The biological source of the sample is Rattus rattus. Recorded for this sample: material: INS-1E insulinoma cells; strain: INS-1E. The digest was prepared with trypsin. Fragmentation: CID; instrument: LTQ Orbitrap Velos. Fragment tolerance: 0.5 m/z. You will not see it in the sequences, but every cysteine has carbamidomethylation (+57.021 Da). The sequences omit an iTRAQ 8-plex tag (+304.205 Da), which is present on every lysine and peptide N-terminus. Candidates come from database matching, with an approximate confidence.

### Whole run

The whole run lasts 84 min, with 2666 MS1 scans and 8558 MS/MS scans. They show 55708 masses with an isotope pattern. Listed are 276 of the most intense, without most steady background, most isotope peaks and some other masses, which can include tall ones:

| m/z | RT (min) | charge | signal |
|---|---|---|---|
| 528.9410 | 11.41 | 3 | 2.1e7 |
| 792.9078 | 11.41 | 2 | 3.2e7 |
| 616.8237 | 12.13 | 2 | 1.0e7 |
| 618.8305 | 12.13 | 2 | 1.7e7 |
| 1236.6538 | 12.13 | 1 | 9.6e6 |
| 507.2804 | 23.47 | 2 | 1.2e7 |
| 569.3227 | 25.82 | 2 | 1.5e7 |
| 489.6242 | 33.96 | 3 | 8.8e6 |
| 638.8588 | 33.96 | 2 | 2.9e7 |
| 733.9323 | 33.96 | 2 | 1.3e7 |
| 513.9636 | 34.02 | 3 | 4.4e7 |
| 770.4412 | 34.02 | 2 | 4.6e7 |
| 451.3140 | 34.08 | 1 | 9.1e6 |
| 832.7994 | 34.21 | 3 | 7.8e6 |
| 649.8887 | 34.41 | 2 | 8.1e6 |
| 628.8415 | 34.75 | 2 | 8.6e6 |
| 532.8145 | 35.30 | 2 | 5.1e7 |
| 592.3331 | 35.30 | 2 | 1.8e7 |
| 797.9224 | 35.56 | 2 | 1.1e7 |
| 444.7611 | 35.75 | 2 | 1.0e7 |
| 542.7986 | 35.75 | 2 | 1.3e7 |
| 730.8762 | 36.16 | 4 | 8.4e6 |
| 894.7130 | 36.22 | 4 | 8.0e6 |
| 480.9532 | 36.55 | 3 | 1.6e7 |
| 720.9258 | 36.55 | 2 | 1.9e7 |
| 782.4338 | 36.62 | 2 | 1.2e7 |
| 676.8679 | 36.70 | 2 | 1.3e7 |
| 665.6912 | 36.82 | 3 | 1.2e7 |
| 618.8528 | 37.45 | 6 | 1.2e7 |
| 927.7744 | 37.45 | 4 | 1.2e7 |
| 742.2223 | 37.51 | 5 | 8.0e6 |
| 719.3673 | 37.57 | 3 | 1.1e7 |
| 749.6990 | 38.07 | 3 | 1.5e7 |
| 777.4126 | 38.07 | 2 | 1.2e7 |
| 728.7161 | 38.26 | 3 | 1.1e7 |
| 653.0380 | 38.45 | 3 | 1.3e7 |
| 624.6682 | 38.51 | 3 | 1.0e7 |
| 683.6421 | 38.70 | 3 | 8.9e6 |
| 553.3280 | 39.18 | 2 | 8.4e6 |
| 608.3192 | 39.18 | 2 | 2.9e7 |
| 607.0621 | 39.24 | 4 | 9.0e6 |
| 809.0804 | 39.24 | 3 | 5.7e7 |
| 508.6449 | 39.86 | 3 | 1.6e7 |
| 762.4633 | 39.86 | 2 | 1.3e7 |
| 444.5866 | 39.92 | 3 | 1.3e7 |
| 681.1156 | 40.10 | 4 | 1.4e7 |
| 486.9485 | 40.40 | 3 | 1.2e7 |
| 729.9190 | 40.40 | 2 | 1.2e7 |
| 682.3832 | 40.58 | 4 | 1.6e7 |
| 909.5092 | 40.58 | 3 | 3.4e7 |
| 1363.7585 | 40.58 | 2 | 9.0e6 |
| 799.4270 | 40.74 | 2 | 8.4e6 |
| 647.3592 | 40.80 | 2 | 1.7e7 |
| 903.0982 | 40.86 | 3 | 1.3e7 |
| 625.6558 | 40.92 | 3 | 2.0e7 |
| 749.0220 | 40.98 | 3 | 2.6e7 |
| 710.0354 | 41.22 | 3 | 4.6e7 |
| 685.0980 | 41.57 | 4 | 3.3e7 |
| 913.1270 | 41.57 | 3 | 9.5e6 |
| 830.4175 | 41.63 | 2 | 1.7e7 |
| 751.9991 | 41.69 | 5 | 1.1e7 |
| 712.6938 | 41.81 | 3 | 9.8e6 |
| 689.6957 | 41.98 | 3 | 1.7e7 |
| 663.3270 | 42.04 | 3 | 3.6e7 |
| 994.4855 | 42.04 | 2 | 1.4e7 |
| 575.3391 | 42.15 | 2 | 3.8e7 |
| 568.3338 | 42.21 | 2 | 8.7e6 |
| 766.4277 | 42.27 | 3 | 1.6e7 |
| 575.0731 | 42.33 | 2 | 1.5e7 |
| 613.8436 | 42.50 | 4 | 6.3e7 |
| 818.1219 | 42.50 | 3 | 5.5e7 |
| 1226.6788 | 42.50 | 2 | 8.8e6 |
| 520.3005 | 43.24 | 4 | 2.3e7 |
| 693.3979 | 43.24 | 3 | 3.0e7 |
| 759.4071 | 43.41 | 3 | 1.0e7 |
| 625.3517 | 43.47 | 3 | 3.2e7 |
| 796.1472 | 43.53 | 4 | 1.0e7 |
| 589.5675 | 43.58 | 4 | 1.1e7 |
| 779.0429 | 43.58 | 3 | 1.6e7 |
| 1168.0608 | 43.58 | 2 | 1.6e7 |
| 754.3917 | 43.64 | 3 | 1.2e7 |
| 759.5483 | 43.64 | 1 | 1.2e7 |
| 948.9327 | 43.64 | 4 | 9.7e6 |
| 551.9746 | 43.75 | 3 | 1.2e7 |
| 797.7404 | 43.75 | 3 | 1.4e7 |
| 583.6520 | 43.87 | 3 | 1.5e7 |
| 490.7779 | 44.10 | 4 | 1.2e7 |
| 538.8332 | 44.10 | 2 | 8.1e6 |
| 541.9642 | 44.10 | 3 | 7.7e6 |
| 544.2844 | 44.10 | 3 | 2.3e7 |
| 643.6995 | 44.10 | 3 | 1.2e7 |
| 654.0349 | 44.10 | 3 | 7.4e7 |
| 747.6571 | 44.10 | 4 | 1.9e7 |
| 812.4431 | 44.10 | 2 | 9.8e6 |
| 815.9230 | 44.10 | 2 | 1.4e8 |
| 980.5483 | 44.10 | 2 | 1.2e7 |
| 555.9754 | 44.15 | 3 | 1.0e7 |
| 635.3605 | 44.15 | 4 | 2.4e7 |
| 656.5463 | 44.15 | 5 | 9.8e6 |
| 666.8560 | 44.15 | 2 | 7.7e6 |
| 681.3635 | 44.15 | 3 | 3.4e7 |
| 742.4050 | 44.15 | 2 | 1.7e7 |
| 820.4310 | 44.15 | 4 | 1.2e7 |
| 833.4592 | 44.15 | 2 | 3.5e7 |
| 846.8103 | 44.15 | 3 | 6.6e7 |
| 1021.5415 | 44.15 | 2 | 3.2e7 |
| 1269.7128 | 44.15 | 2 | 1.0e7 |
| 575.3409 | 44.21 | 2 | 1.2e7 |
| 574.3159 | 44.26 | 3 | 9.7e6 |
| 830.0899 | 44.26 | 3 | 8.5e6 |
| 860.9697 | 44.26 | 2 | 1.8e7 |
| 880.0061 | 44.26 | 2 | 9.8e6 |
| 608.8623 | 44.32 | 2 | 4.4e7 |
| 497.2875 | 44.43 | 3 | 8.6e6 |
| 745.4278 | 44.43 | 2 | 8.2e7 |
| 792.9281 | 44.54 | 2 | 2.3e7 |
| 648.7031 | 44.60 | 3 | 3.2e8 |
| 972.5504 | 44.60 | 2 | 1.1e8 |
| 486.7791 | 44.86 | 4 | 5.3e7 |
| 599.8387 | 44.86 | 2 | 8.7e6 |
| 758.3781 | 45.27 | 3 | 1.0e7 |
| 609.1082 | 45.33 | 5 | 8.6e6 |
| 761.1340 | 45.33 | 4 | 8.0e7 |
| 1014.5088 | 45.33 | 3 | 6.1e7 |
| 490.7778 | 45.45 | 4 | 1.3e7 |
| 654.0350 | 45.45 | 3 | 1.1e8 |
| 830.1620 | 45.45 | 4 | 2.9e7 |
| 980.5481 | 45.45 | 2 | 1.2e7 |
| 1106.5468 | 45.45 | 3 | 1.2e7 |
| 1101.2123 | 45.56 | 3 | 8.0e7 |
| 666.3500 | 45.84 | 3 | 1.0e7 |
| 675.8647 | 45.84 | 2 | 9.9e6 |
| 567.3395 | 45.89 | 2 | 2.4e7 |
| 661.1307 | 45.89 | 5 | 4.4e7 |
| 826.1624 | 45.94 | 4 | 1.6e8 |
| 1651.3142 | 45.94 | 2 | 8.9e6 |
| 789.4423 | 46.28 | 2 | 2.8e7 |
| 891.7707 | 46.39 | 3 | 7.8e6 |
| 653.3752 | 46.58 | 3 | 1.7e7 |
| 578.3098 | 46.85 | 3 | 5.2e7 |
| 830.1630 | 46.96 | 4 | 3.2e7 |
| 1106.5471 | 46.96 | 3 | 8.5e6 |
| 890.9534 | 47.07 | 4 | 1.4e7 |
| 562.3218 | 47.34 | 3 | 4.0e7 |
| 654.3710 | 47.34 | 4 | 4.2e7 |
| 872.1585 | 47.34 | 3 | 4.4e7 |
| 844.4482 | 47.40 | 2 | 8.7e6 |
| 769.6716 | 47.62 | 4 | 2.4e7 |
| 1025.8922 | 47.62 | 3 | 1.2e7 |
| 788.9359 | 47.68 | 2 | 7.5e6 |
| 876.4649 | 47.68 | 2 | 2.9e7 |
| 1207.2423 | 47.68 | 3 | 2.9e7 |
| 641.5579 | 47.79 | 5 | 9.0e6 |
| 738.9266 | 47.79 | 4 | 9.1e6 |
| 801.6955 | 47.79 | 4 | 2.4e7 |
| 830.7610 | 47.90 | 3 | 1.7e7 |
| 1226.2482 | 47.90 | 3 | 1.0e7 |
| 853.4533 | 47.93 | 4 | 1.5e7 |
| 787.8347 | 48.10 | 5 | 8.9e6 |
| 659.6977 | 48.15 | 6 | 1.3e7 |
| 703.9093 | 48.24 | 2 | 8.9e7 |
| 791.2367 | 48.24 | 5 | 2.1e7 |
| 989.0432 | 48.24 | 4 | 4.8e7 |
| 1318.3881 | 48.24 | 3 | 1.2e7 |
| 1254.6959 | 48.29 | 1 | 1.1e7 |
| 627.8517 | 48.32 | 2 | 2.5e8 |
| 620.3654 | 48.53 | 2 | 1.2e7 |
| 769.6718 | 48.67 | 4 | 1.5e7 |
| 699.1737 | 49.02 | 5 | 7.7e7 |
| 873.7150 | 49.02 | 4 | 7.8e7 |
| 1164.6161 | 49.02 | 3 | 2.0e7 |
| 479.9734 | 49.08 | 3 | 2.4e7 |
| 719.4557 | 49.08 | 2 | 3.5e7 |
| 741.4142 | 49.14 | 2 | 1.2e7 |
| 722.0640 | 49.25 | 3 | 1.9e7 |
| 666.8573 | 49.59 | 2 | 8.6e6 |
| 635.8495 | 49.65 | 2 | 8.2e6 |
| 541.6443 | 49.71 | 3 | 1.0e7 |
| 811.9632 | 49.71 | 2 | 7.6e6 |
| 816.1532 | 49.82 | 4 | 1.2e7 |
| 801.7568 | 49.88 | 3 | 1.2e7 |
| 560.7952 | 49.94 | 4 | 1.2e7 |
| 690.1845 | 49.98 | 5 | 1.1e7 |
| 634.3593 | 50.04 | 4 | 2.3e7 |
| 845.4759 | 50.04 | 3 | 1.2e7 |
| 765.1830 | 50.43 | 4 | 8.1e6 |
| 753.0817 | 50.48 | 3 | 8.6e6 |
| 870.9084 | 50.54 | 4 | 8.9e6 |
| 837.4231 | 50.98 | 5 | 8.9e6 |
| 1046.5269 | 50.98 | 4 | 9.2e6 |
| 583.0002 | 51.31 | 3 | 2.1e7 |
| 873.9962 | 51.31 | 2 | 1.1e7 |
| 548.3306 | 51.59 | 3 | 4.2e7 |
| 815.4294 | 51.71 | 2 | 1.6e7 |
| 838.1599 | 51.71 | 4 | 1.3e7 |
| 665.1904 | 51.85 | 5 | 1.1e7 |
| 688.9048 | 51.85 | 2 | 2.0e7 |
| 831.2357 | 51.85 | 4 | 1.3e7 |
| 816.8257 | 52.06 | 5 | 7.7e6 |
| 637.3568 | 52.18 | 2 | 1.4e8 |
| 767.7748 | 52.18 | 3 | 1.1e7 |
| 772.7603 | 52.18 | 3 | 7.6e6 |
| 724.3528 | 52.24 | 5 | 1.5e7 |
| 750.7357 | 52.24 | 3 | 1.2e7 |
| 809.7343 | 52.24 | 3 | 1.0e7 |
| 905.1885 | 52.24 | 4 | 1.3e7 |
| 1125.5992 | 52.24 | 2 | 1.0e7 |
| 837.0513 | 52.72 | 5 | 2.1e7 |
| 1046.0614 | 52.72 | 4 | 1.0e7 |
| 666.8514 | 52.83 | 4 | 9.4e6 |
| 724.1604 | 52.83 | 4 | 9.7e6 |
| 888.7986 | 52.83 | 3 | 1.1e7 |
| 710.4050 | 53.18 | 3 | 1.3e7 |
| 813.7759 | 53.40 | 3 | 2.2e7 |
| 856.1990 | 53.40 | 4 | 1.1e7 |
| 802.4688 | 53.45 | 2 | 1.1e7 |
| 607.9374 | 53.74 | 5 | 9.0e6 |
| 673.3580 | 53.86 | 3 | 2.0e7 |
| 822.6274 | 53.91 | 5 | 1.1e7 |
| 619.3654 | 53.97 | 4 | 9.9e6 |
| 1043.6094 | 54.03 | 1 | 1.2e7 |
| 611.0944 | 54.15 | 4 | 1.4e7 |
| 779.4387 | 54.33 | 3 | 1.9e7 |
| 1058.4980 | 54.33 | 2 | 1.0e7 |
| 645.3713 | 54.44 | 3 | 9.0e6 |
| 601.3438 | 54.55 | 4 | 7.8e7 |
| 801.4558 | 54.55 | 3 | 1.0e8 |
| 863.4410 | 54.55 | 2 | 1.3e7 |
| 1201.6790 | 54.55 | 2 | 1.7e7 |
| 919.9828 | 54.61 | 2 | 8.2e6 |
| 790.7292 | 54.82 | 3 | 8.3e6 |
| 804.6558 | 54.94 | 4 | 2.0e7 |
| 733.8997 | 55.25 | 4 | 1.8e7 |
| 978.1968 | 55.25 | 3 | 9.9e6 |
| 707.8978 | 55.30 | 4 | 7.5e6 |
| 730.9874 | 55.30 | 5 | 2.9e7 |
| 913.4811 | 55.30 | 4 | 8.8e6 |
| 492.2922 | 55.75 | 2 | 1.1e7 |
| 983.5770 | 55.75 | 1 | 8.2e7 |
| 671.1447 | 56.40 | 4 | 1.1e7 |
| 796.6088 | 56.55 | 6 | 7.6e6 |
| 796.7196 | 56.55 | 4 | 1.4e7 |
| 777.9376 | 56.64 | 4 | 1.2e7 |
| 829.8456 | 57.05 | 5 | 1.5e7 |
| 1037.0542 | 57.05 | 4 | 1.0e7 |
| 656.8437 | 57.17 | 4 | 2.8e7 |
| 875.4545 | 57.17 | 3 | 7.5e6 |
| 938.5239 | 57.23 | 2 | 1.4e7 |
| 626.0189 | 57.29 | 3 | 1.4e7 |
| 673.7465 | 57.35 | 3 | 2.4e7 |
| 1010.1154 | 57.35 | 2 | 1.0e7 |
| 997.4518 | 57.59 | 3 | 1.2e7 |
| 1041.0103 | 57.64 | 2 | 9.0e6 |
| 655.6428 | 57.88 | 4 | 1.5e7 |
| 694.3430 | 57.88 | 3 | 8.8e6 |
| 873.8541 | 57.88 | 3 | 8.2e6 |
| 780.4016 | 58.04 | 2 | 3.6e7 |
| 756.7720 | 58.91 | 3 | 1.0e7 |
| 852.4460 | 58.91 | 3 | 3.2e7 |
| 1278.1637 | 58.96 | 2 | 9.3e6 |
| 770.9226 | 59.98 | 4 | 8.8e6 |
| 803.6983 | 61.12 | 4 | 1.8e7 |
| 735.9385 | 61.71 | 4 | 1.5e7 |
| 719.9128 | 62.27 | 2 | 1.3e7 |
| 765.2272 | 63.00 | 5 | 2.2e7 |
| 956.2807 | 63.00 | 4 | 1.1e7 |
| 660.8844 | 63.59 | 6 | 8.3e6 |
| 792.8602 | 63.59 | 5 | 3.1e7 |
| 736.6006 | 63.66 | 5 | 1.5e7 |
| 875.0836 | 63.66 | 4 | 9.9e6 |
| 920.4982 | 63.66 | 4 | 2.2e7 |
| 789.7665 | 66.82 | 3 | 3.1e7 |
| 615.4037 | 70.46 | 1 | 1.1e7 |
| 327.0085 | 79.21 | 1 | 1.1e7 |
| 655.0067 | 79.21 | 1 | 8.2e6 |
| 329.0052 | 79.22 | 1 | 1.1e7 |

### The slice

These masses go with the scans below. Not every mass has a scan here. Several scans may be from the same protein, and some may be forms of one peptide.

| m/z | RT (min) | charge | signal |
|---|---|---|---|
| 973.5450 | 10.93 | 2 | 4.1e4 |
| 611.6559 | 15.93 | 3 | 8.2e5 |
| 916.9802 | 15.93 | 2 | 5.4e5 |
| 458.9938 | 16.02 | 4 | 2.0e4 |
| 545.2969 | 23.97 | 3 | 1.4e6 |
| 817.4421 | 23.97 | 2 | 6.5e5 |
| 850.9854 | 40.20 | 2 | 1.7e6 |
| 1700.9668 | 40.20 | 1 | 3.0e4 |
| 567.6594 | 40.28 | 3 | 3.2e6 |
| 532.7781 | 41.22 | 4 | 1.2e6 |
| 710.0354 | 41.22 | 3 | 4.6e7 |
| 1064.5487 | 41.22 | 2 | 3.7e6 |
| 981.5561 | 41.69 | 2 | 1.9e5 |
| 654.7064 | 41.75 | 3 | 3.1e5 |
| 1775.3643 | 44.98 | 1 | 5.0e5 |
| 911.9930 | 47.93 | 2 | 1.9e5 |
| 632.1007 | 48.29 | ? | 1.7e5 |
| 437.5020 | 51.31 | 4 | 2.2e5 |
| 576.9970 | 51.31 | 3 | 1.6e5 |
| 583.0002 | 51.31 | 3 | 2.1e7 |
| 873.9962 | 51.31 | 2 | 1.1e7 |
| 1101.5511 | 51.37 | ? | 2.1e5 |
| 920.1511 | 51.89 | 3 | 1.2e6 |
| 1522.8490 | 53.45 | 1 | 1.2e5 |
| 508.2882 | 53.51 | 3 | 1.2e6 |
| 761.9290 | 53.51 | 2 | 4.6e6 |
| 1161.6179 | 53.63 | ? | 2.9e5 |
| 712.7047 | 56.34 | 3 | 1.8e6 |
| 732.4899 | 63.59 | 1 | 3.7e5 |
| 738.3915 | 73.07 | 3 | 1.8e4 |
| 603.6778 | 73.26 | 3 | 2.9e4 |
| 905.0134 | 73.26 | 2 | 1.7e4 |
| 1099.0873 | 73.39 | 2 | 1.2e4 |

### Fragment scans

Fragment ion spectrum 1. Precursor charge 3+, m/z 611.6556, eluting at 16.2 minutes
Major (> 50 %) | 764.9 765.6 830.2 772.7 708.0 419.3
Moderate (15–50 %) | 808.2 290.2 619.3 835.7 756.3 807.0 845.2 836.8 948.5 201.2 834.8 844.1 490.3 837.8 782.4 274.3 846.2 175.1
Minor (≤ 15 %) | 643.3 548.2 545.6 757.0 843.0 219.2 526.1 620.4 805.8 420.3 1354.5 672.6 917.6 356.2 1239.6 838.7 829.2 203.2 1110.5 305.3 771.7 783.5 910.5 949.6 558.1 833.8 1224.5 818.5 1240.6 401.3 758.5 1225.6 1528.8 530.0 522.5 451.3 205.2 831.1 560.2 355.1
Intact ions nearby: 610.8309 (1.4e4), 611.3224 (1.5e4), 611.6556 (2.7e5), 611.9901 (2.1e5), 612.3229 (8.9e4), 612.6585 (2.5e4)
Shortlist:
1) NAEKYAEEDR, high
Fragment assignments: y1 = 175.1, y2 = 290.2, y3-H2O = 401.3, b1 or y3 = 419.3, b2 = 490.3, y4 = 548.2, y5 or b3 = 619.3, b6 2+ = 643.3, y8 2+ = 672.6, y9 2+ or b7 2+ = 708.0, b8 2+ = 772.7, y6 = 782.4, y6 isotope = 783.5, b9 2+ = 830.2

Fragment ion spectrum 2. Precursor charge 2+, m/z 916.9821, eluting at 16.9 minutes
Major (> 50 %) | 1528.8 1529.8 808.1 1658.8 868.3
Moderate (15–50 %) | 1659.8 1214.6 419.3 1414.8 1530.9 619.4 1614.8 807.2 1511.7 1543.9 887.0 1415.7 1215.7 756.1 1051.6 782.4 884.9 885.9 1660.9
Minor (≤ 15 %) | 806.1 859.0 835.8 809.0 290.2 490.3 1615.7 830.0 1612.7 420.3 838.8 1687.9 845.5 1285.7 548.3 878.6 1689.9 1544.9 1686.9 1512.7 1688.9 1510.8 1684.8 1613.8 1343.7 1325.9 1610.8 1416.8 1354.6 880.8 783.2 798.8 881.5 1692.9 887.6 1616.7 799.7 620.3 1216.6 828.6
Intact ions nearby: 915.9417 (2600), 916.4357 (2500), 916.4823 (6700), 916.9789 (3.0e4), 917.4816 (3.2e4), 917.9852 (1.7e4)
Same neutral mass as scan 1, in a different charge state. Recurring here: scan 1's b2, b9 2+, y2, y4 and y6.
Shortlist:
1) NAEKYAEEDR, high
Fragment assignments: y2 = 290.2, b1 or y3 = 419.3, b2 = 490.3, y4 = 548.3, b3 or y5 = 619.4, y6 = 782.4, y6 isotope = 783.2, b9 2+ = 830.0, b4 = 1051.6, y7 = 1214.6, y7 isotope = 1215.7, b6 = 1285.7, y8 = 1343.7, y9 = 1414.8, y9 isotope = 1415.7, b8 = 1543.9, b8 isotope = 1544.9, b9 = 1658.8, b9 isotope = 1659.8

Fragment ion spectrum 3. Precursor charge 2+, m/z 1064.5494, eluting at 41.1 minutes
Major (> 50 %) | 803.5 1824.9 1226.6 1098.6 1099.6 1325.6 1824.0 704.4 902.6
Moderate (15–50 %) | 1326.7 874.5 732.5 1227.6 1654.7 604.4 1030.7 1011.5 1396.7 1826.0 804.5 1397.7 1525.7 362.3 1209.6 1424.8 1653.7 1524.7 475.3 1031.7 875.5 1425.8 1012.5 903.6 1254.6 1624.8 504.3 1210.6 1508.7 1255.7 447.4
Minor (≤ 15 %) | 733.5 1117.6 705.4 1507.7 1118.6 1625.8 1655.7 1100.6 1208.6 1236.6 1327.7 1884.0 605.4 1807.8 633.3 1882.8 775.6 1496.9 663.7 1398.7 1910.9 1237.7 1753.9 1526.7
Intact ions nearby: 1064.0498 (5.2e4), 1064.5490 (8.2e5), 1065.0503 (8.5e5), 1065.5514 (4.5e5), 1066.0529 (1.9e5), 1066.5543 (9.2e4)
Shortlist:
1) GIEQAVQSHAVAEEEAR, high
Fragment assignments: b1 = 362.3, a2 = 447.4, b2 = 475.3, y4 = 504.3, b3 = 604.4, b3 isotope = 605.4, y5 = 633.3, y6 = 704.4, y6 isotope = 705.4, b4 = 732.5, b4 isotope = 733.5, a5 = 775.6, b5 or y7 = 803.5, y8 = 874.5, y8 isotope = 875.5, b6 = 902.6, b6 isotope = 903.6, y9 = 1011.5, b7 = 1030.7, b7 isotope = 1031.7, y10 = 1098.6, b8 = 1117.6, y11-H2O = 1208.6, y11-NH3 = 1209.6, y11-NH3 isotope = 1210.6, y11 = 1226.6, y11 isotope = 1227.6, b9-H2O = 1236.6, b9 = 1254.6, b9 isotope = 1255.7, y12 = 1325.6, y12 isotope = 1326.7, y13 = 1396.7, y13 isotope = 1397.7, b11 = 1424.8, b11 isotope = 1425.8, y14-NH3 = 1507.7, y14 = 1524.7, y14 isotope = 1525.7, b13 = 1624.8, b13 isotope = 1625.8, y15 = 1653.7, b14 = 1753.9

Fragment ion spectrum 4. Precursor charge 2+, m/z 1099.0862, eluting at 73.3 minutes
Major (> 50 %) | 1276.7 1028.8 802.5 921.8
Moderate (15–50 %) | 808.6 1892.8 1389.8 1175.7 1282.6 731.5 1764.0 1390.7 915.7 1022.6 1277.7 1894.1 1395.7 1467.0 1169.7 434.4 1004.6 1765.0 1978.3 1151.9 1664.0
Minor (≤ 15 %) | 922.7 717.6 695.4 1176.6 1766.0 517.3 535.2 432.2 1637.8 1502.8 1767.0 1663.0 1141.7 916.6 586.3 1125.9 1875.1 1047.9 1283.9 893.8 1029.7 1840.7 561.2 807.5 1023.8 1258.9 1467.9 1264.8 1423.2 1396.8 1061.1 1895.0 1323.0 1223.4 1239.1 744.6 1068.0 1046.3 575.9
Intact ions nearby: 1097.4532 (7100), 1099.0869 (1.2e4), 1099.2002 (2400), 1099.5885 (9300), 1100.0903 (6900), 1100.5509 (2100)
Shortlist:
1) ETCLITFLLAGIECPR, high
Fragment assignments: y3 = 432.2, b1 = 434.4, b2-H2O = 517.3, b2 = 535.2, y4 = 561.2, b3 = 695.4, y6 = 731.5, y7 = 802.5, b4 = 808.6, a5 = 893.8, y8 = 915.7, y8 isotope = 916.6, b5 = 921.8, b5 isotope = 922.7, b6-H2O = 1004.6, b6 = 1022.6, b6 isotope = 1023.8, y9 = 1028.8, y9 isotope = 1029.7, a7 = 1141.7, b7-H2O = 1151.9, b7 = 1169.7, y10 = 1175.7, y10 isotope = 1176.6, y11-H2O = 1258.9, b8-H2O = 1264.8, y11 = 1276.7, y11 isotope = 1277.7, b8 = 1282.6, y12 = 1389.8, y12 isotope = 1390.7, b9 = 1395.7, b9 isotope = 1396.8, b10 = 1467.0, b10 isotope = 1467.9, y13 = 1502.8, y14 = 1663.0, y15 = 1764.0, y15 isotope = 1765.0

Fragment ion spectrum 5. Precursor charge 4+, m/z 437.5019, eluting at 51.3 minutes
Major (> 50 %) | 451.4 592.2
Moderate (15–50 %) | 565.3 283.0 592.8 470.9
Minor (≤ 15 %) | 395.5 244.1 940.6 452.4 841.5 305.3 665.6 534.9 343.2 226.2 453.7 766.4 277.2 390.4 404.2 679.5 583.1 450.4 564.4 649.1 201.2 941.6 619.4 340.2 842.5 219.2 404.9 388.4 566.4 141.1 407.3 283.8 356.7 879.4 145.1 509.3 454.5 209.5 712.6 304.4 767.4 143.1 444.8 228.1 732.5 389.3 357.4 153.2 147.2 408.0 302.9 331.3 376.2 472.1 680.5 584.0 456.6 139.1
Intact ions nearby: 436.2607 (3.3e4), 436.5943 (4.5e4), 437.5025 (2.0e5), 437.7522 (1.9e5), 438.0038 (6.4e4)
Shortlist:
1) IM(+15.99)FEVQDLK, high
Fragment assignments: y1 2+ = 226.2, y2 2+ or b2 2+ = 283.0, y3 2+ = 340.2, a1 = 390.4, y4-H2O 2+ = 395.5, y4 2+ = 404.2, y1 = 451.4, y1 isotope = 452.4, y5 2+ = 453.7, b5 2+ = 470.9, b6 2+ = 534.9, y2 = 564.4, b2 = 565.3, b2 isotope = 566.4, y7 2+ or b7 2+ = 592.2, y8 2+ = 665.6, y3 = 679.5, y3 isotope = 680.5, b3 = 712.6, b4 = 841.5, b4 isotope = 842.5, b5 = 940.6, b5 isotope = 941.6

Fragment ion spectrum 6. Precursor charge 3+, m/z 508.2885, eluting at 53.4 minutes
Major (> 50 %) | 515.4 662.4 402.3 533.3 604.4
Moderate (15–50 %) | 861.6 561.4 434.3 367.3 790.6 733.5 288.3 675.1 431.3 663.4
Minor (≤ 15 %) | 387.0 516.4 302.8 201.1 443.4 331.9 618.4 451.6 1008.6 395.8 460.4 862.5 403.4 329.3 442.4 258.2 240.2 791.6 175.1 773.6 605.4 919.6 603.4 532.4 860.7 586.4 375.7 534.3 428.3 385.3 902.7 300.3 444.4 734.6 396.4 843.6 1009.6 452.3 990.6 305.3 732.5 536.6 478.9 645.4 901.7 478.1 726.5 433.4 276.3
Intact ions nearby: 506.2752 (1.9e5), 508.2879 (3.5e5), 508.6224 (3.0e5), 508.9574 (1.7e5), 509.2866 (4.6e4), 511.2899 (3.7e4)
Shortlist:
1) EVAEQFLNIR, high
Fragment assignments: y1 = 175.1, y2 = 288.3, b3 2+ = 302.8, y5 2+ = 331.9, b4 2+ = 367.3, y3-NH3 = 385.3, y6 2+ = 395.8, y3 = 402.3, y3 isotope = 403.4, b5 2+ = 431.3, b1 = 434.3, y7 2+ = 460.4, y4 = 515.4, y4 isotope = 516.4, b2 = 533.3, b2 isotope = 534.3, b7 2+ = 561.4, b3-H2O = 586.4, b3 = 604.4, b3 isotope = 605.4, b8 2+ = 618.4, y5-NH3 = 645.4, y5 = 662.4, y5 isotope = 663.4, b9 2+ = 675.1, b4 = 733.5, b4 isotope = 734.6, y6-NH3 = 773.6, y6 = 790.6, y6 isotope = 791.6, b5 = 861.6, b5 isotope = 862.5, y7 = 919.6, b6 = 1008.6, b6 isotope = 1009.6

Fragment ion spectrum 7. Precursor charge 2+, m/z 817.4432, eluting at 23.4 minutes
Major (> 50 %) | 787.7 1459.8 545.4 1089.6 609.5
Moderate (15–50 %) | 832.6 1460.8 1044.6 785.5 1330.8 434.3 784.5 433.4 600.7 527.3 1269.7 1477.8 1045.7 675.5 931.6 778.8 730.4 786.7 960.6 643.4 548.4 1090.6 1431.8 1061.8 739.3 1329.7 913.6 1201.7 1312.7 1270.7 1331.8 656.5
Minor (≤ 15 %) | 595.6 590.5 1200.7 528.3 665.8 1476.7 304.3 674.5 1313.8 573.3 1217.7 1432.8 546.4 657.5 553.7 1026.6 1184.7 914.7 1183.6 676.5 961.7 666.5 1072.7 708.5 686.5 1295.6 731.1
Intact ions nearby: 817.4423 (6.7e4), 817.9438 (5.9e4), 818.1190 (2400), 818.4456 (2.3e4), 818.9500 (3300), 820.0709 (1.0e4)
Shortlist:
1) ERLEQEQLER, high
Fragment assignments: y2 = 304.3, b1 = 434.3, y4-H2O = 527.3, y4 = 545.4, y4 isotope = 546.4, b2-NH3 = 573.3, b2 = 590.5, b7 2+ = 609.5, y5 = 674.5, a3 = 675.5, b3-NH3 = 686.5, y6-NH3 = 785.5, b4 = 832.6, y7 = 931.6, b5 = 960.6, b5 isotope = 961.7, y8 = 1044.6, y8 isotope = 1045.7, b6-NH3 = 1072.7, b6 = 1089.6, b6 isotope = 1090.6, y9-NH3 = 1183.6, y9 = 1200.7, b7 = 1217.7, b8-H2O = 1312.7, b8 = 1330.8, b8 isotope = 1331.8, a9 = 1431.8, b9 = 1459.8, b9 isotope = 1460.8

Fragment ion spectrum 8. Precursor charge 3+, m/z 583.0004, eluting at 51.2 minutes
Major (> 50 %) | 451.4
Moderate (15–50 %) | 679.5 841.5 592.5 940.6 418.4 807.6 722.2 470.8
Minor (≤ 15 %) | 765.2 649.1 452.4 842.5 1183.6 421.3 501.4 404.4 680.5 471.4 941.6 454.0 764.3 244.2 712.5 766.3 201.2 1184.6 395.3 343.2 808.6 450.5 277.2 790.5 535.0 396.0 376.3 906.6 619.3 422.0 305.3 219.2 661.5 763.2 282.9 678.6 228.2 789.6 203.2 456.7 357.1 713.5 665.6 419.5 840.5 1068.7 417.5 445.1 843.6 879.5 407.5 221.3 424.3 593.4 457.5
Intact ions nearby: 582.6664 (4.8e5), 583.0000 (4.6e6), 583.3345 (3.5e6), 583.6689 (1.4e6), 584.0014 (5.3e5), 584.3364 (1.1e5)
Same neutral mass as scan 5, at another charge and at about the same time. Shared peaks include that scan's b5, b5 2+, b6 2+, y1, y3, y4 2+, y5 2+ and y8 2+.
Shortlist:
1) IM(+15.99)FEVQDLK, high
Fragment assignments: y2 2+ = 282.9, y4 2+ = 404.4, b1 = 418.4, b1 isotope = 419.5, b4 2+ = 421.3, y1 = 451.4, y1 isotope = 452.4, y5 2+ = 454.0, b5 2+ = 470.8, b6 2+ = 535.0, b8 2+ = 649.1, y3-H2O = 661.5, y8 2+ = 665.6, y3 = 679.5, y3 isotope = 680.5, b3 = 712.5, b3 isotope = 713.5, y4-H2O = 789.6, y4-NH3 = 790.5, y4 = 807.6, y4 isotope = 808.6, b4 = 841.5, b4 isotope = 842.5, y5 = 906.6, b5 = 940.6, b5 isotope = 941.6, b6 = 1068.7, b7 = 1183.6, b7 isotope = 1184.6

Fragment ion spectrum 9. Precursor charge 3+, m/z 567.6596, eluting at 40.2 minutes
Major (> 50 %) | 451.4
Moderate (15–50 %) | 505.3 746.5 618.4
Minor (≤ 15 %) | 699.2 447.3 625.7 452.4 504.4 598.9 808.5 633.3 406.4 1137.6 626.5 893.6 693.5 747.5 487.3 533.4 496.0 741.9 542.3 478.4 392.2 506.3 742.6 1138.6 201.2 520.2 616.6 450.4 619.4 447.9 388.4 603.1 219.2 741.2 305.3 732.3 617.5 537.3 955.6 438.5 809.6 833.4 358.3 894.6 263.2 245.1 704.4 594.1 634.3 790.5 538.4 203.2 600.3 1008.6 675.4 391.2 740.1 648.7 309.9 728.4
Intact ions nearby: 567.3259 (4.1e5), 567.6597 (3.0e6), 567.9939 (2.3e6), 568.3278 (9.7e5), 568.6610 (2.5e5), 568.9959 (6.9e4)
Shortlist:
1) TVLQM(+15.99)DELK, high
Fragment assignments: b1 = 406.4, b5 2+ = 447.3, y1 = 451.4, y1 isotope = 452.4, y5 2+ = 478.4, y6 2+ = 542.3, y7 2+ = 598.9, b3 = 618.4, b3 isotope = 619.4, b8 2+ = 625.7, y3 = 693.5, b4 = 746.5, b4 isotope = 747.5, y4-H2O = 790.5, y4 = 808.5, y4 isotope = 809.6, b5 = 893.6, b5 isotope = 894.6, y5 = 955.6, b6 = 1008.6, b7 = 1137.6, b7 isotope = 1138.6

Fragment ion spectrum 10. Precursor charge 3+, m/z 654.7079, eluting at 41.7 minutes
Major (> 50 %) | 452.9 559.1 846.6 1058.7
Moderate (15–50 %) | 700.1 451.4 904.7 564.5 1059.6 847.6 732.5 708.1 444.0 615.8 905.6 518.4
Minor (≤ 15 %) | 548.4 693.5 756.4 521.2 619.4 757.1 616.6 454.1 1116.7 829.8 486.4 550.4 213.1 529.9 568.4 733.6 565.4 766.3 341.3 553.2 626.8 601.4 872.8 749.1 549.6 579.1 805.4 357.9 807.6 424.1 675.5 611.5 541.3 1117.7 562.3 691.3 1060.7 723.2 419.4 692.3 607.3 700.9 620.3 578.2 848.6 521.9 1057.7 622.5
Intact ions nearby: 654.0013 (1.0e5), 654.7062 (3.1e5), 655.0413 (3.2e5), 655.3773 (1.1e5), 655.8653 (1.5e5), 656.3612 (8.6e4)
Shortlist:
1) NVTLNPDPNEIK, high
Fragment assignments: b1 = 419.4, y1 = 451.4, y5 2+ = 452.9, b2 = 518.4, b7-H2O 2+ = 521.2, b7 2+ = 529.9, y7 2+ = 559.1, y2 = 564.5, y2 isotope = 565.4, b3-H2O = 601.4, y8 2+ = 615.8, b3 = 619.4, b3 isotope = 620.3, y3-H2O = 675.5, y3 = 693.5, b10 2+ = 700.1, y10 2+ = 723.2, b4 = 732.5, b4 isotope = 733.6, b11 2+ = 756.4, y4 = 807.6, b5 = 846.6, b5 isotope = 847.6, y5 = 904.7, y5 isotope = 905.6, b7 = 1058.7, b7 isotope = 1059.6, y7 = 1116.7, y7 isotope = 1117.7

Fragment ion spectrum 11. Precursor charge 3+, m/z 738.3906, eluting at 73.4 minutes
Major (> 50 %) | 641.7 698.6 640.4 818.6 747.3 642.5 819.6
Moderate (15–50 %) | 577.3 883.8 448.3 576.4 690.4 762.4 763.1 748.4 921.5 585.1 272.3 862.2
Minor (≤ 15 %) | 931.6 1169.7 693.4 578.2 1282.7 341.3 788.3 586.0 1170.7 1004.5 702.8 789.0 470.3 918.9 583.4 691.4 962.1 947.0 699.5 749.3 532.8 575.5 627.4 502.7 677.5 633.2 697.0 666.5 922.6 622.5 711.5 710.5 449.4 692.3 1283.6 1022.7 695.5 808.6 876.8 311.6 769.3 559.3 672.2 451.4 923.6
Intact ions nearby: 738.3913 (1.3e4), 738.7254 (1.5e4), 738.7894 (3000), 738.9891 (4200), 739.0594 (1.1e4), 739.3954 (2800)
Compared with scan 4, this peptide measures about 15.99 Da heavier. Recurring here: scan 4's b3, b4, b5, b6, b7 and b8. Moved by the same mass: that scan's y3 to 448.3, y4 to 577.3, y6 to 747.3, y7 to 818.6, y8 to 931.6.
Shortlist:
1) ETCLITFLLAGIECP(+15.99)R, medium
Fragment assignments: y3 = 448.3, y3 isotope = 449.4, y4-H2O = 559.3, y4 = 577.3, y4 isotope = 578.2, b8 2+ = 641.7, y5 = 690.4, y5 isotope = 691.4, b3 = 695.5, b9 2+ = 698.6, y6 = 747.3, y6 isotope = 748.4, b11 2+ = 762.4, b4 = 808.6, y7 = 818.6, b13 2+ = 883.8, b5 = 921.5, b5 isotope = 922.6, y8 = 931.6, b6-H2O = 1004.5, b6 = 1022.7, b7 = 1169.7, b7 isotope = 1170.7, b8 = 1282.7, b8 isotope = 1283.6

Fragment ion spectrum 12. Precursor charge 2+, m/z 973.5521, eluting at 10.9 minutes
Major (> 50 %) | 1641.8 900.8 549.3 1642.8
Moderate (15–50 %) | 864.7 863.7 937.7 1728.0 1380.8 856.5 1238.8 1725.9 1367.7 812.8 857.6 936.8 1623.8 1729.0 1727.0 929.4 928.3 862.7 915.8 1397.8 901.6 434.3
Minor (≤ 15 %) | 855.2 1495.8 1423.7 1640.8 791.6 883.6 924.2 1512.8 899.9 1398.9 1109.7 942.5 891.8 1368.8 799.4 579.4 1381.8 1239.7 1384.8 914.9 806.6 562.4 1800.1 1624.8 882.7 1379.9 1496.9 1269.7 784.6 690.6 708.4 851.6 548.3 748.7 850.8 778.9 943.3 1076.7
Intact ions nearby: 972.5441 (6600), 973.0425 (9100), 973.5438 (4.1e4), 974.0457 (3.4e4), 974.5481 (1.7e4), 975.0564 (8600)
Shortlist:
1) EDQKEEKQ, high
Fragment assignments: b1 = 434.3, b2 = 549.3, y2-NH3 = 562.4, y2 = 579.4, y3 = 708.4, b7 2+ = 900.8, b4 = 1109.7, b5 = 1238.8, b5 isotope = 1239.7, y5 = 1269.7, b6 = 1367.7, b6 isotope = 1368.8, y6-H2O = 1379.9, y6-NH3 = 1380.8, y6-NH3 isotope = 1381.8, y6 = 1397.8, y6 isotope = 1398.9, y7-NH3 = 1495.8, y7-NH3 isotope = 1496.9, y7 = 1512.8, b7 = 1800.1

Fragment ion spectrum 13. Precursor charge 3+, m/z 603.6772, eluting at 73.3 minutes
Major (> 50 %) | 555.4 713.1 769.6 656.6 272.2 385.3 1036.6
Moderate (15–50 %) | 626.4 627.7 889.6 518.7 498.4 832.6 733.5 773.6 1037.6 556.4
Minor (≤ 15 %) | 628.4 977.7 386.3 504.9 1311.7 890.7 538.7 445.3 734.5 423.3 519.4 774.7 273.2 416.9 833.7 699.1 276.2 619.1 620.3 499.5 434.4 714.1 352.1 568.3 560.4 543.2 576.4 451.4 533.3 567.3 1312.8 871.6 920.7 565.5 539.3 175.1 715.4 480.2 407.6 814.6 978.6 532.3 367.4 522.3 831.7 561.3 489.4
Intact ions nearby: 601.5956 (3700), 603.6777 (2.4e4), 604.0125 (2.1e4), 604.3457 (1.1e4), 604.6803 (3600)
Shortlist:
1) EEGIVGFFAGLIPR, high
Fragment assignments: y1 = 175.1, y2 = 272.2, y3 = 385.3, y3 isotope = 386.3, b1 = 434.4, b6 2+ = 445.3, y9 2+ = 489.4, y4 = 498.4, y4 isotope = 499.5, b7 2+ = 518.7, y10 2+ = 538.7, y5 = 555.4, y5 isotope = 556.4, y6 = 626.4, b9 2+ = 627.7, b10 2+ = 656.6, b11 2+ = 713.1, b4-H2O = 715.4, b4 = 733.5, b4 isotope = 734.5, b12 2+ = 769.6, y7 = 773.6, y7 isotope = 774.7, b5-H2O = 814.6, b5 = 832.6, b5 isotope = 833.7, b6-H2O = 871.6, b6 = 889.6, b6 isotope = 890.7, y8 = 920.7, y9 = 977.7, y9 isotope = 978.6, b7 = 1036.6, b7 isotope = 1037.6, b10 = 1311.7, b10 isotope = 1312.8

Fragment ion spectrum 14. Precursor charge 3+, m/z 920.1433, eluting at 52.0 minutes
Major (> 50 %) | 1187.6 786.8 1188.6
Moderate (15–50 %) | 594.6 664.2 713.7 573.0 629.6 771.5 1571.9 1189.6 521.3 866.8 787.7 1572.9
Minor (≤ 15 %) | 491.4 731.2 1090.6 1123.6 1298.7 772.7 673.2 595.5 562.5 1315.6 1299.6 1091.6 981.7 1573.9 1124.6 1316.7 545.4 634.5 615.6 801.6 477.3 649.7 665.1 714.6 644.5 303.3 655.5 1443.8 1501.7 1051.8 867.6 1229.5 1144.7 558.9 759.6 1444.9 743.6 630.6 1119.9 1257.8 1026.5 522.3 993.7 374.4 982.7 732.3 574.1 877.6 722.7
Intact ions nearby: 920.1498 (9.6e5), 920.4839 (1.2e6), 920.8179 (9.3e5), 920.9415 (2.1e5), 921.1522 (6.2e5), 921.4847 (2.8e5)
Shortlist:
1) TDLHPIYISVQPPSM(+15.99)DVLEQR, fairly high
Fragment assignments: y2 = 303.3, b6 2+ = 491.4, b2 = 521.3, b2 isotope = 522.3, y4 = 545.4, b7 2+ = 573.0, y10 2+ = 594.6, b8 2+ = 629.6, b3 = 634.5, y5 = 644.5, b9 2+ = 673.2, b10-H2O 2+ = 713.7, b10 2+ = 722.7, b4 = 771.5, b4 isotope = 772.7, b11 2+ = 786.8, b6 = 981.7, b6 isotope = 982.7, y8 = 993.7, y9 = 1090.6, y9 isotope = 1091.6, b7 = 1144.7, y10 = 1187.6, y10 isotope = 1188.6, b8 = 1257.8, y11-NH3 = 1298.7, y11-NH3 isotope = 1299.6, y11 = 1315.6, y11 isotope = 1316.7, b10 = 1443.8, b10 isotope = 1444.9, y13 = 1501.7, b11 = 1571.9, b11 isotope = 1572.9

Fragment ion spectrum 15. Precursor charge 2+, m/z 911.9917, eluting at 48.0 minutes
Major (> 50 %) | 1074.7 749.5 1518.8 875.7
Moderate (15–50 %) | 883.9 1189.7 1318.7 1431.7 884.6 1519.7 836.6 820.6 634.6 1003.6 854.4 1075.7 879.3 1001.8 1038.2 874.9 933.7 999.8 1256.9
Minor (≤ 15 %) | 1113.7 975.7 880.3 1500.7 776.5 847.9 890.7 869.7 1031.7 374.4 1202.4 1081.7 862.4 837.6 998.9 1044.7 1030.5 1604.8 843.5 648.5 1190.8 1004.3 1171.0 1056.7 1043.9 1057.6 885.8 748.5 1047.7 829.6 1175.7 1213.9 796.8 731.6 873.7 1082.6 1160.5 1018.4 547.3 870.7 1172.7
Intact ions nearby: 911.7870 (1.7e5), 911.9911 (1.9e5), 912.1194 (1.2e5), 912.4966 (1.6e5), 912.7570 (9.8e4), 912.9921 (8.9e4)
Shortlist:
1) SLEDALNQTATVTR, high
Fragment assignments: y5 = 547.3, b3 = 634.6, y6 = 648.5, b4-H2O = 731.6, b4 = 749.5, y7 = 776.5, b5 = 820.6, y8 = 890.7, b6 = 933.7, y9 = 1003.6, b7-NH3 = 1030.5, b7 = 1047.7, y10-H2O = 1056.7, y10 = 1074.7, y10 isotope = 1075.7, y11-NH3 = 1172.7, b8 = 1175.7, y11 = 1189.7, y11 isotope = 1190.8, y12 = 1318.7, y13 = 1431.7

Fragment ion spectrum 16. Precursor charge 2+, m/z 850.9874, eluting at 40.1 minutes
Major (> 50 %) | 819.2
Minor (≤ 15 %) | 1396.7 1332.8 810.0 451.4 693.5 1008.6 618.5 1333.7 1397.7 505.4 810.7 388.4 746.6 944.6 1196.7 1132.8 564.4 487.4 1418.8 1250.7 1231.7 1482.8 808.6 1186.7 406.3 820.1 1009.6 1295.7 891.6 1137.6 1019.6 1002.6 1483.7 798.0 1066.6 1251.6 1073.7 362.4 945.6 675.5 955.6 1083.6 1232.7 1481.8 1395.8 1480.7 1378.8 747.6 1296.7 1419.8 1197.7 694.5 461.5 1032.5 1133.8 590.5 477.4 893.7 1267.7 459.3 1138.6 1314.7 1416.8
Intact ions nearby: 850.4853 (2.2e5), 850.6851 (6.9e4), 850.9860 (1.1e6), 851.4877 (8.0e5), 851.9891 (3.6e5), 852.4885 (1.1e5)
Same neutral mass as scan 9, at another charge and at about the same time. Shared peaks include that scan's b3, b4, b6, b7, y1, y3, y4 and y5.
Shortlist:
1) TVLQM(+15.99)DELK, high
Fragment assignments: b1 = 406.3, y1 = 451.4, a2 = 477.4, b2-H2O = 487.4, b2 = 505.4, y2 = 564.4, b3 = 618.5, y3-H2O = 675.5, y3 = 693.5, y3 isotope = 694.5, b4 = 746.6, b4 isotope = 747.6, y4 = 808.6, y5 = 955.6, b6 = 1008.6, b6 isotope = 1009.6, y6-NH3 = 1066.6, y6 = 1083.6, b7 = 1137.6, b7 isotope = 1138.6, y7 = 1196.7, y7 isotope = 1197.7, b8 = 1250.7, b8 isotope = 1251.6, y8 = 1295.7, y8 isotope = 1296.7

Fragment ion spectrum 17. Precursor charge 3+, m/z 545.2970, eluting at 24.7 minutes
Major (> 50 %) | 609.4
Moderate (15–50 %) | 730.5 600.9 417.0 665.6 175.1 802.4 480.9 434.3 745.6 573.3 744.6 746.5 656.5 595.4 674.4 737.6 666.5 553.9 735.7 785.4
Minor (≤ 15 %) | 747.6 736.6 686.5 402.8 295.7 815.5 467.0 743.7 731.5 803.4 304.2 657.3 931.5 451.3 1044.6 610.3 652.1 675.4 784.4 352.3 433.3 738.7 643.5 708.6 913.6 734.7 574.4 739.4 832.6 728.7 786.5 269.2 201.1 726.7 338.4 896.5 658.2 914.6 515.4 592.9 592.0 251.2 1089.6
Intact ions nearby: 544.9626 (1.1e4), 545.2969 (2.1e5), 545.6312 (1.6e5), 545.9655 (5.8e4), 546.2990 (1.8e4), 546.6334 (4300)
Same neutral mass as scan 7, at another charge. The peaks in common include scan 7's b1, b4, b6, b7 2+, y2, y5, y7 and y8.
Shortlist:
1) ERLEQEQLER, high
Fragment assignments: y1 = 175.1, b2 2+ = 295.7, y2 = 304.2, b3 2+ = 352.3, b4 2+ = 417.0, b1 = 434.3, b5 2+ = 480.9, b2-NH3 = 573.3, b2-NH3 isotope = 574.4, y9-H2O 2+ = 592.0, y9 2+ = 600.9, b7 2+ = 609.4, b8 2+ = 665.6, y5 = 674.4, b3-NH3 = 686.5, b9 2+ = 730.5, y6-H2O = 784.4, y6-NH3 = 785.4, y6-NH3 isotope = 786.5, y6 = 802.4, y6 isotope = 803.4, b4-NH3 = 815.5, b4 = 832.6, y7-H2O = 913.6, y7 = 931.5, y8 = 1044.6, b6 = 1089.6

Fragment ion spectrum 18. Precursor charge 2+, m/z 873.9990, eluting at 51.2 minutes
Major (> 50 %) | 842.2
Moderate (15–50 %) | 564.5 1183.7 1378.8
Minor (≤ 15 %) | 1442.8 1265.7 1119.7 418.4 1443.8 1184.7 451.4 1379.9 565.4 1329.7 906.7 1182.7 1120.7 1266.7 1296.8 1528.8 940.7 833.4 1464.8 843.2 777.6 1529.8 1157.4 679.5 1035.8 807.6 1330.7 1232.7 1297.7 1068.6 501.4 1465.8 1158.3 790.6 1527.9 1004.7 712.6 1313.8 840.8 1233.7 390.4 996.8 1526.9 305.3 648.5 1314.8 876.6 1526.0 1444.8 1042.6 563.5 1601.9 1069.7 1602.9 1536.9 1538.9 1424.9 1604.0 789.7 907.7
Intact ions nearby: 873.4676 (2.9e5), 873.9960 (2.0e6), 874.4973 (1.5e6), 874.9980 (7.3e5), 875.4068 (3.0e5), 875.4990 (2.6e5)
The same neutral mass as scan 8, at another charge and at about the same time. The peaks in common include that scan's b1, b5, b6, b7, y1, y3, y4 and y5.
Shortlist:
1) IM(+15.99)FEVQDLK, high
Fragment assignments: a1 = 390.4, b1 = 418.4, y1 = 451.4, y2 = 564.5, b2 = 565.4, y3 = 679.5, y4-NH3 = 790.6, y4 = 807.6, y5 = 906.7, y5 isotope = 907.7, b5 = 940.7, y6 = 1035.8, b6 = 1068.6, b6 isotope = 1069.7, y7 = 1182.7, b7 = 1183.7, b7 isotope = 1184.7, b8 = 1296.8, b8 isotope = 1297.7, y8 = 1329.7, y8 isotope = 1330.7

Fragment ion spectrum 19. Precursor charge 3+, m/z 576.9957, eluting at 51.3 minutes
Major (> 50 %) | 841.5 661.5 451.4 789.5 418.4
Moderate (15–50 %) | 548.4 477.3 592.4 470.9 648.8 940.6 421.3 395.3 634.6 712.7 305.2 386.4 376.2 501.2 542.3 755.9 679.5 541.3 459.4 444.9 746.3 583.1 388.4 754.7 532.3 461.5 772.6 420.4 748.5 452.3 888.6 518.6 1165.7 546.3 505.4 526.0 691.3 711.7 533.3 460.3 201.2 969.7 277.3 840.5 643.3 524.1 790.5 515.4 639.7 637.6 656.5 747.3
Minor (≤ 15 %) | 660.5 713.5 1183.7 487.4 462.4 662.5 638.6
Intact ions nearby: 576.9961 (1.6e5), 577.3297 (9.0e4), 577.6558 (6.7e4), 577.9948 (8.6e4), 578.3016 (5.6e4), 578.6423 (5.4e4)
Shortlist: not identified

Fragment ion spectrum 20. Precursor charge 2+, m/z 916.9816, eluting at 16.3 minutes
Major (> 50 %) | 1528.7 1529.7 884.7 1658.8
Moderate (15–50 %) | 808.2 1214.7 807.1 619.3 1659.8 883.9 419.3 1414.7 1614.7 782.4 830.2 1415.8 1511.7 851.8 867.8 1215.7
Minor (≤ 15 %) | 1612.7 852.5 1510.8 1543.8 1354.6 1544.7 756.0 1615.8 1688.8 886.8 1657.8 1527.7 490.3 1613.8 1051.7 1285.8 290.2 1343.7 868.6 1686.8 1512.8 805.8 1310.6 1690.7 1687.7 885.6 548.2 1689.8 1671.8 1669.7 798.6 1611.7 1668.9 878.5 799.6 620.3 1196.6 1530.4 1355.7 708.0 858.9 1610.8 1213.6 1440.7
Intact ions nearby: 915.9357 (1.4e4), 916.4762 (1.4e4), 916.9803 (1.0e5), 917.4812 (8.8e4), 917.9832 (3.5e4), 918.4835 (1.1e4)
The same precursor as scan 2. The peaks in common include that scan's b9, b9 2+, y2, y4, y6, y7, y8 and y9.
Shortlist:
1) NAEKYAEEDR, high
Fragment assignments: y2 = 290.2, b1 or y3 = 419.3, b2 = 490.3, y4 = 548.2, b3 or y5 = 619.3, y6 = 782.4, b9 2+ = 830.2, b4 = 1051.7, y7-H2O = 1196.6, y7 = 1214.7, y7 isotope = 1215.7, b6 = 1285.8, y8 = 1343.7, y9 = 1414.7, y9 isotope = 1415.8, b8 = 1543.8, b8 isotope = 1544.7, b9 = 1658.8, b9 isotope = 1659.8

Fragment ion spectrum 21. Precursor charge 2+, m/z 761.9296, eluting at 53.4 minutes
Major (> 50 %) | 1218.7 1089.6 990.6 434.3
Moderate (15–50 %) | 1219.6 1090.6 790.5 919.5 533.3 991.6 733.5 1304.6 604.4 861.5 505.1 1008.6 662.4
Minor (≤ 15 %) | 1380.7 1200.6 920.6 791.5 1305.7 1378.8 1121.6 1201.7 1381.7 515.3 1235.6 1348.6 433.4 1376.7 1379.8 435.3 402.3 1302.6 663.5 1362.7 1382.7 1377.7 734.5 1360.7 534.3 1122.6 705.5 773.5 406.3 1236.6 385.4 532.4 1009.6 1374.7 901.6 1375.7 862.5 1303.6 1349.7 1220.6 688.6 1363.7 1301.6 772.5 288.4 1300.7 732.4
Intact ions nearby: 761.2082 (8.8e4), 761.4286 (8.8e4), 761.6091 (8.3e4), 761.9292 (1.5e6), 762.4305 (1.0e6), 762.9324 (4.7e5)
The same neutral mass as scan 6, at another charge and at about the same time. The peaks in common include that scan's b4, b5, b6, y2, y3, y5, y6 and y7.
Shortlist:
1) EVAEQFLNIR, high
Fragment assignments: y2 = 288.4, y3 = 402.3, a1 = 406.3, b1 = 434.3, b1 isotope = 435.3, y4 or b2-H2O = 515.3, b2 = 533.3, b2 isotope = 534.3, b3 = 604.4, y5 = 662.4, y5 isotope = 663.5, a4 = 705.5, b4 = 733.5, b4 isotope = 734.5, y6-H2O = 772.5, y6-NH3 = 773.5, y6 = 790.5, y6 isotope = 791.5, b5 = 861.5, b5 isotope = 862.5, y7-H2O = 901.6, y7 = 919.5, y7 isotope = 920.6, y8 = 990.6, y8 isotope = 991.6, b6 = 1008.6, b6 isotope = 1009.6, y9 = 1089.6, y9 isotope = 1090.6, b7 = 1121.6, b7 isotope = 1122.6, b8-NH3 = 1218.7, b8-NH3 isotope = 1219.6, b8 = 1235.6, b8 isotope = 1236.6

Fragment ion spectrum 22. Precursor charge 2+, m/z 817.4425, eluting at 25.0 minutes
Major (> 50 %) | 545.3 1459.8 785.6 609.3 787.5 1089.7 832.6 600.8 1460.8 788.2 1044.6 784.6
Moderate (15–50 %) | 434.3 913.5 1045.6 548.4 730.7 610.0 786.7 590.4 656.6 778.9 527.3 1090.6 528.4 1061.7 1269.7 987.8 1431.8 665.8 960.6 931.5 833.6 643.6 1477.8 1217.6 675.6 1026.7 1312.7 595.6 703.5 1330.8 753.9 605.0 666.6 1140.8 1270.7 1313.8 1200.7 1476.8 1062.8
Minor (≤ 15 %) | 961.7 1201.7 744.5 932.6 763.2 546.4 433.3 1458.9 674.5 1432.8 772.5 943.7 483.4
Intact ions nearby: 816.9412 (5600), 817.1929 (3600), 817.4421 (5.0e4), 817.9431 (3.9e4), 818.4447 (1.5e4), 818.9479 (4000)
Same neutral mass as scan 17, in a different charge state and at about the same time. Recurring here: that scan's b1, b4, b6, b9 2+, y5, y7, y8 and y9 2+.
Shortlist:
1) ERLEQEQLER, high
Fragment assignments: b1 = 434.3, y4-H2O = 527.3, y4 = 545.3, y4 isotope = 546.4, b2 = 590.4, y9 2+ = 600.8, y5 = 674.5, a3 = 675.6, b3 = 703.5, b9 2+ = 730.7, b4 = 832.6, b4 isotope = 833.6, y7 = 931.5, y7 isotope = 932.6, b5 = 960.6, b5 isotope = 961.7, y8 = 1044.6, y8 isotope = 1045.6, a6 = 1061.7, b6 = 1089.7, b6 isotope = 1090.6, y9 = 1200.7, y9 isotope = 1201.7, b7 = 1217.6, b8 = 1330.8, a9 = 1431.8, b9 = 1459.8, b9 isotope = 1460.8

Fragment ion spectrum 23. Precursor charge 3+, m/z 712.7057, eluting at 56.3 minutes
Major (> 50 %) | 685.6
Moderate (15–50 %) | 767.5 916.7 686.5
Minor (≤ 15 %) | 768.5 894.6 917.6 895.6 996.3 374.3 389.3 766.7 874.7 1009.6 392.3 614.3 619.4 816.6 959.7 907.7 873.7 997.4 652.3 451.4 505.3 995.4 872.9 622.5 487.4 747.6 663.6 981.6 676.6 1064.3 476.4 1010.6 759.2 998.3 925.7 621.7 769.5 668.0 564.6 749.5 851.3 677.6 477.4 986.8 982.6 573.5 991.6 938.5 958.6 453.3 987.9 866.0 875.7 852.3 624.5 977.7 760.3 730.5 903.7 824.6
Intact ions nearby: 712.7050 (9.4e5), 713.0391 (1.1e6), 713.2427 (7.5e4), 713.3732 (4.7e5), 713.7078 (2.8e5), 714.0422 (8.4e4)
Shortlist:
1) SIFDGFRDFQTETIR, high
Fragment assignments: y3 = 389.3, b1 = 392.3, b2-H2O = 487.4, y5 = 619.4, y11 2+ = 685.6, b4 = 767.5, b4 isotope = 768.5, y13 2+ = 816.6, b5 = 824.6, y7 = 894.6, y7 isotope = 895.6, b14 2+ = 981.6, y8 = 1009.6, y8 isotope = 1010.6

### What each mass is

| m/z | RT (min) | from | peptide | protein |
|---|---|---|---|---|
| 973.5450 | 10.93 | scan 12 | EDQKEEKQ | Hspa9 |
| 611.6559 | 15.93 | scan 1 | NAEKYAEEDR | Hspa9 |
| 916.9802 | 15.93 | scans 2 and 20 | NAEKYAEEDR | Hspa9 |
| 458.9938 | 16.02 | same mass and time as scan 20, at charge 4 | NAEKYAEEDR | Hspa9 |
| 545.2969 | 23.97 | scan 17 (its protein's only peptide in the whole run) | ERLEQEQLER | Enah (rests on one peptide) |
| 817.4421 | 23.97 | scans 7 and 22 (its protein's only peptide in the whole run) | ERLEQEQLER | Enah (rests on one peptide) |
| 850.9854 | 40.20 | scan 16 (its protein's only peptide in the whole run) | TVLQM(+15.99)DELK | Mtrex (rests on one peptide) |
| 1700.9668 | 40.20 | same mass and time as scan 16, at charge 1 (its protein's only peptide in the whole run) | TVLQM(+15.99)DELK | Mtrex (rests on one peptide) |
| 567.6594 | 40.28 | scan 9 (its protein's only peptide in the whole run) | TVLQM(+15.99)DELK | Mtrex (rests on one peptide) |
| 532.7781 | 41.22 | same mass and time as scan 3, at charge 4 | GIEQAVQSHAVAEEEAR | Immt |
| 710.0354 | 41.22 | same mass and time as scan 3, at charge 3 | GIEQAVQSHAVAEEEAR | Immt |
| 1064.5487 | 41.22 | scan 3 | GIEQAVQSHAVAEEEAR | Immt |
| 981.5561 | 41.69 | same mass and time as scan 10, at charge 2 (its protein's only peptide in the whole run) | NVTLNPDPNEIK | Idi1 (rests on one peptide) |
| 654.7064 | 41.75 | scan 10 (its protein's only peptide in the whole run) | NVTLNPDPNEIK | Idi1 (rests on one peptide) |
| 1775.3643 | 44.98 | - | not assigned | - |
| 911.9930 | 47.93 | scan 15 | SLEDALNQTATVTR | Immt |
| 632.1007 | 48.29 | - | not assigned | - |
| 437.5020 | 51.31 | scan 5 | IM(+15.99)FEVQDLK | Dync1h1 |
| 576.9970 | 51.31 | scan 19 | not assigned | - |
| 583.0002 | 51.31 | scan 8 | IM(+15.99)FEVQDLK | Dync1h1 |
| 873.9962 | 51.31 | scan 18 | IM(+15.99)FEVQDLK | Dync1h1 |
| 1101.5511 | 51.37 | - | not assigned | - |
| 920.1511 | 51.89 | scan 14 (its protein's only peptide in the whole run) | TDLHPIYISVQPPSM(+15.99)DVLEQR | Guk1 (rests on one peptide) |
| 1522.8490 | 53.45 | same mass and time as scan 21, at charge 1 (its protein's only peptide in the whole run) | EVAEQFLNIR | Uqcrc2 (rests on one peptide) |
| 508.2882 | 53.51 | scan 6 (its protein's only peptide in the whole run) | EVAEQFLNIR | Uqcrc2 (rests on one peptide) |
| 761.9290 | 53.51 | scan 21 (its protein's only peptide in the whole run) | EVAEQFLNIR | Uqcrc2 (rests on one peptide) |
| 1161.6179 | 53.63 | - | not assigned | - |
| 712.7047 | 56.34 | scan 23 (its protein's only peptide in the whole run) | SIFDGFRDFQTETIR | Ubxn7 (rests on one peptide) |
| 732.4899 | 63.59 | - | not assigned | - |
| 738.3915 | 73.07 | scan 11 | ETCLITFLLAGIECP(+15.99)R (uncertain) | Snd1, if the peptide is right |
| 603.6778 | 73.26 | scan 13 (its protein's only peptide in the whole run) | EEGIVGFFAGLIPR | Mtch2 (rests on one peptide) |
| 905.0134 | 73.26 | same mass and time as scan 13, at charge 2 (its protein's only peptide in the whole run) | EEGIVGFFAGLIPR | Mtch2 (rests on one peptide) |
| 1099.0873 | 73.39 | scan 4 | ETCLITFLLAGIECPR | Snd1 |

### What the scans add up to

- Scans 1, 2, 12 and 20: 2 peptides of Stress-70 protein, mitochondrial (Hspa9, P48721, Rattus norvegicus). These scans cover residues 564-573 and 672-679 of its 679 residues.
- Scans 3 and 15: 2 peptides of MICOS complex subunit Mic60 (Immt, Q3KR86, Rattus norvegicus). These scans cover residues 175-188 and 500-516 of its 609 residues.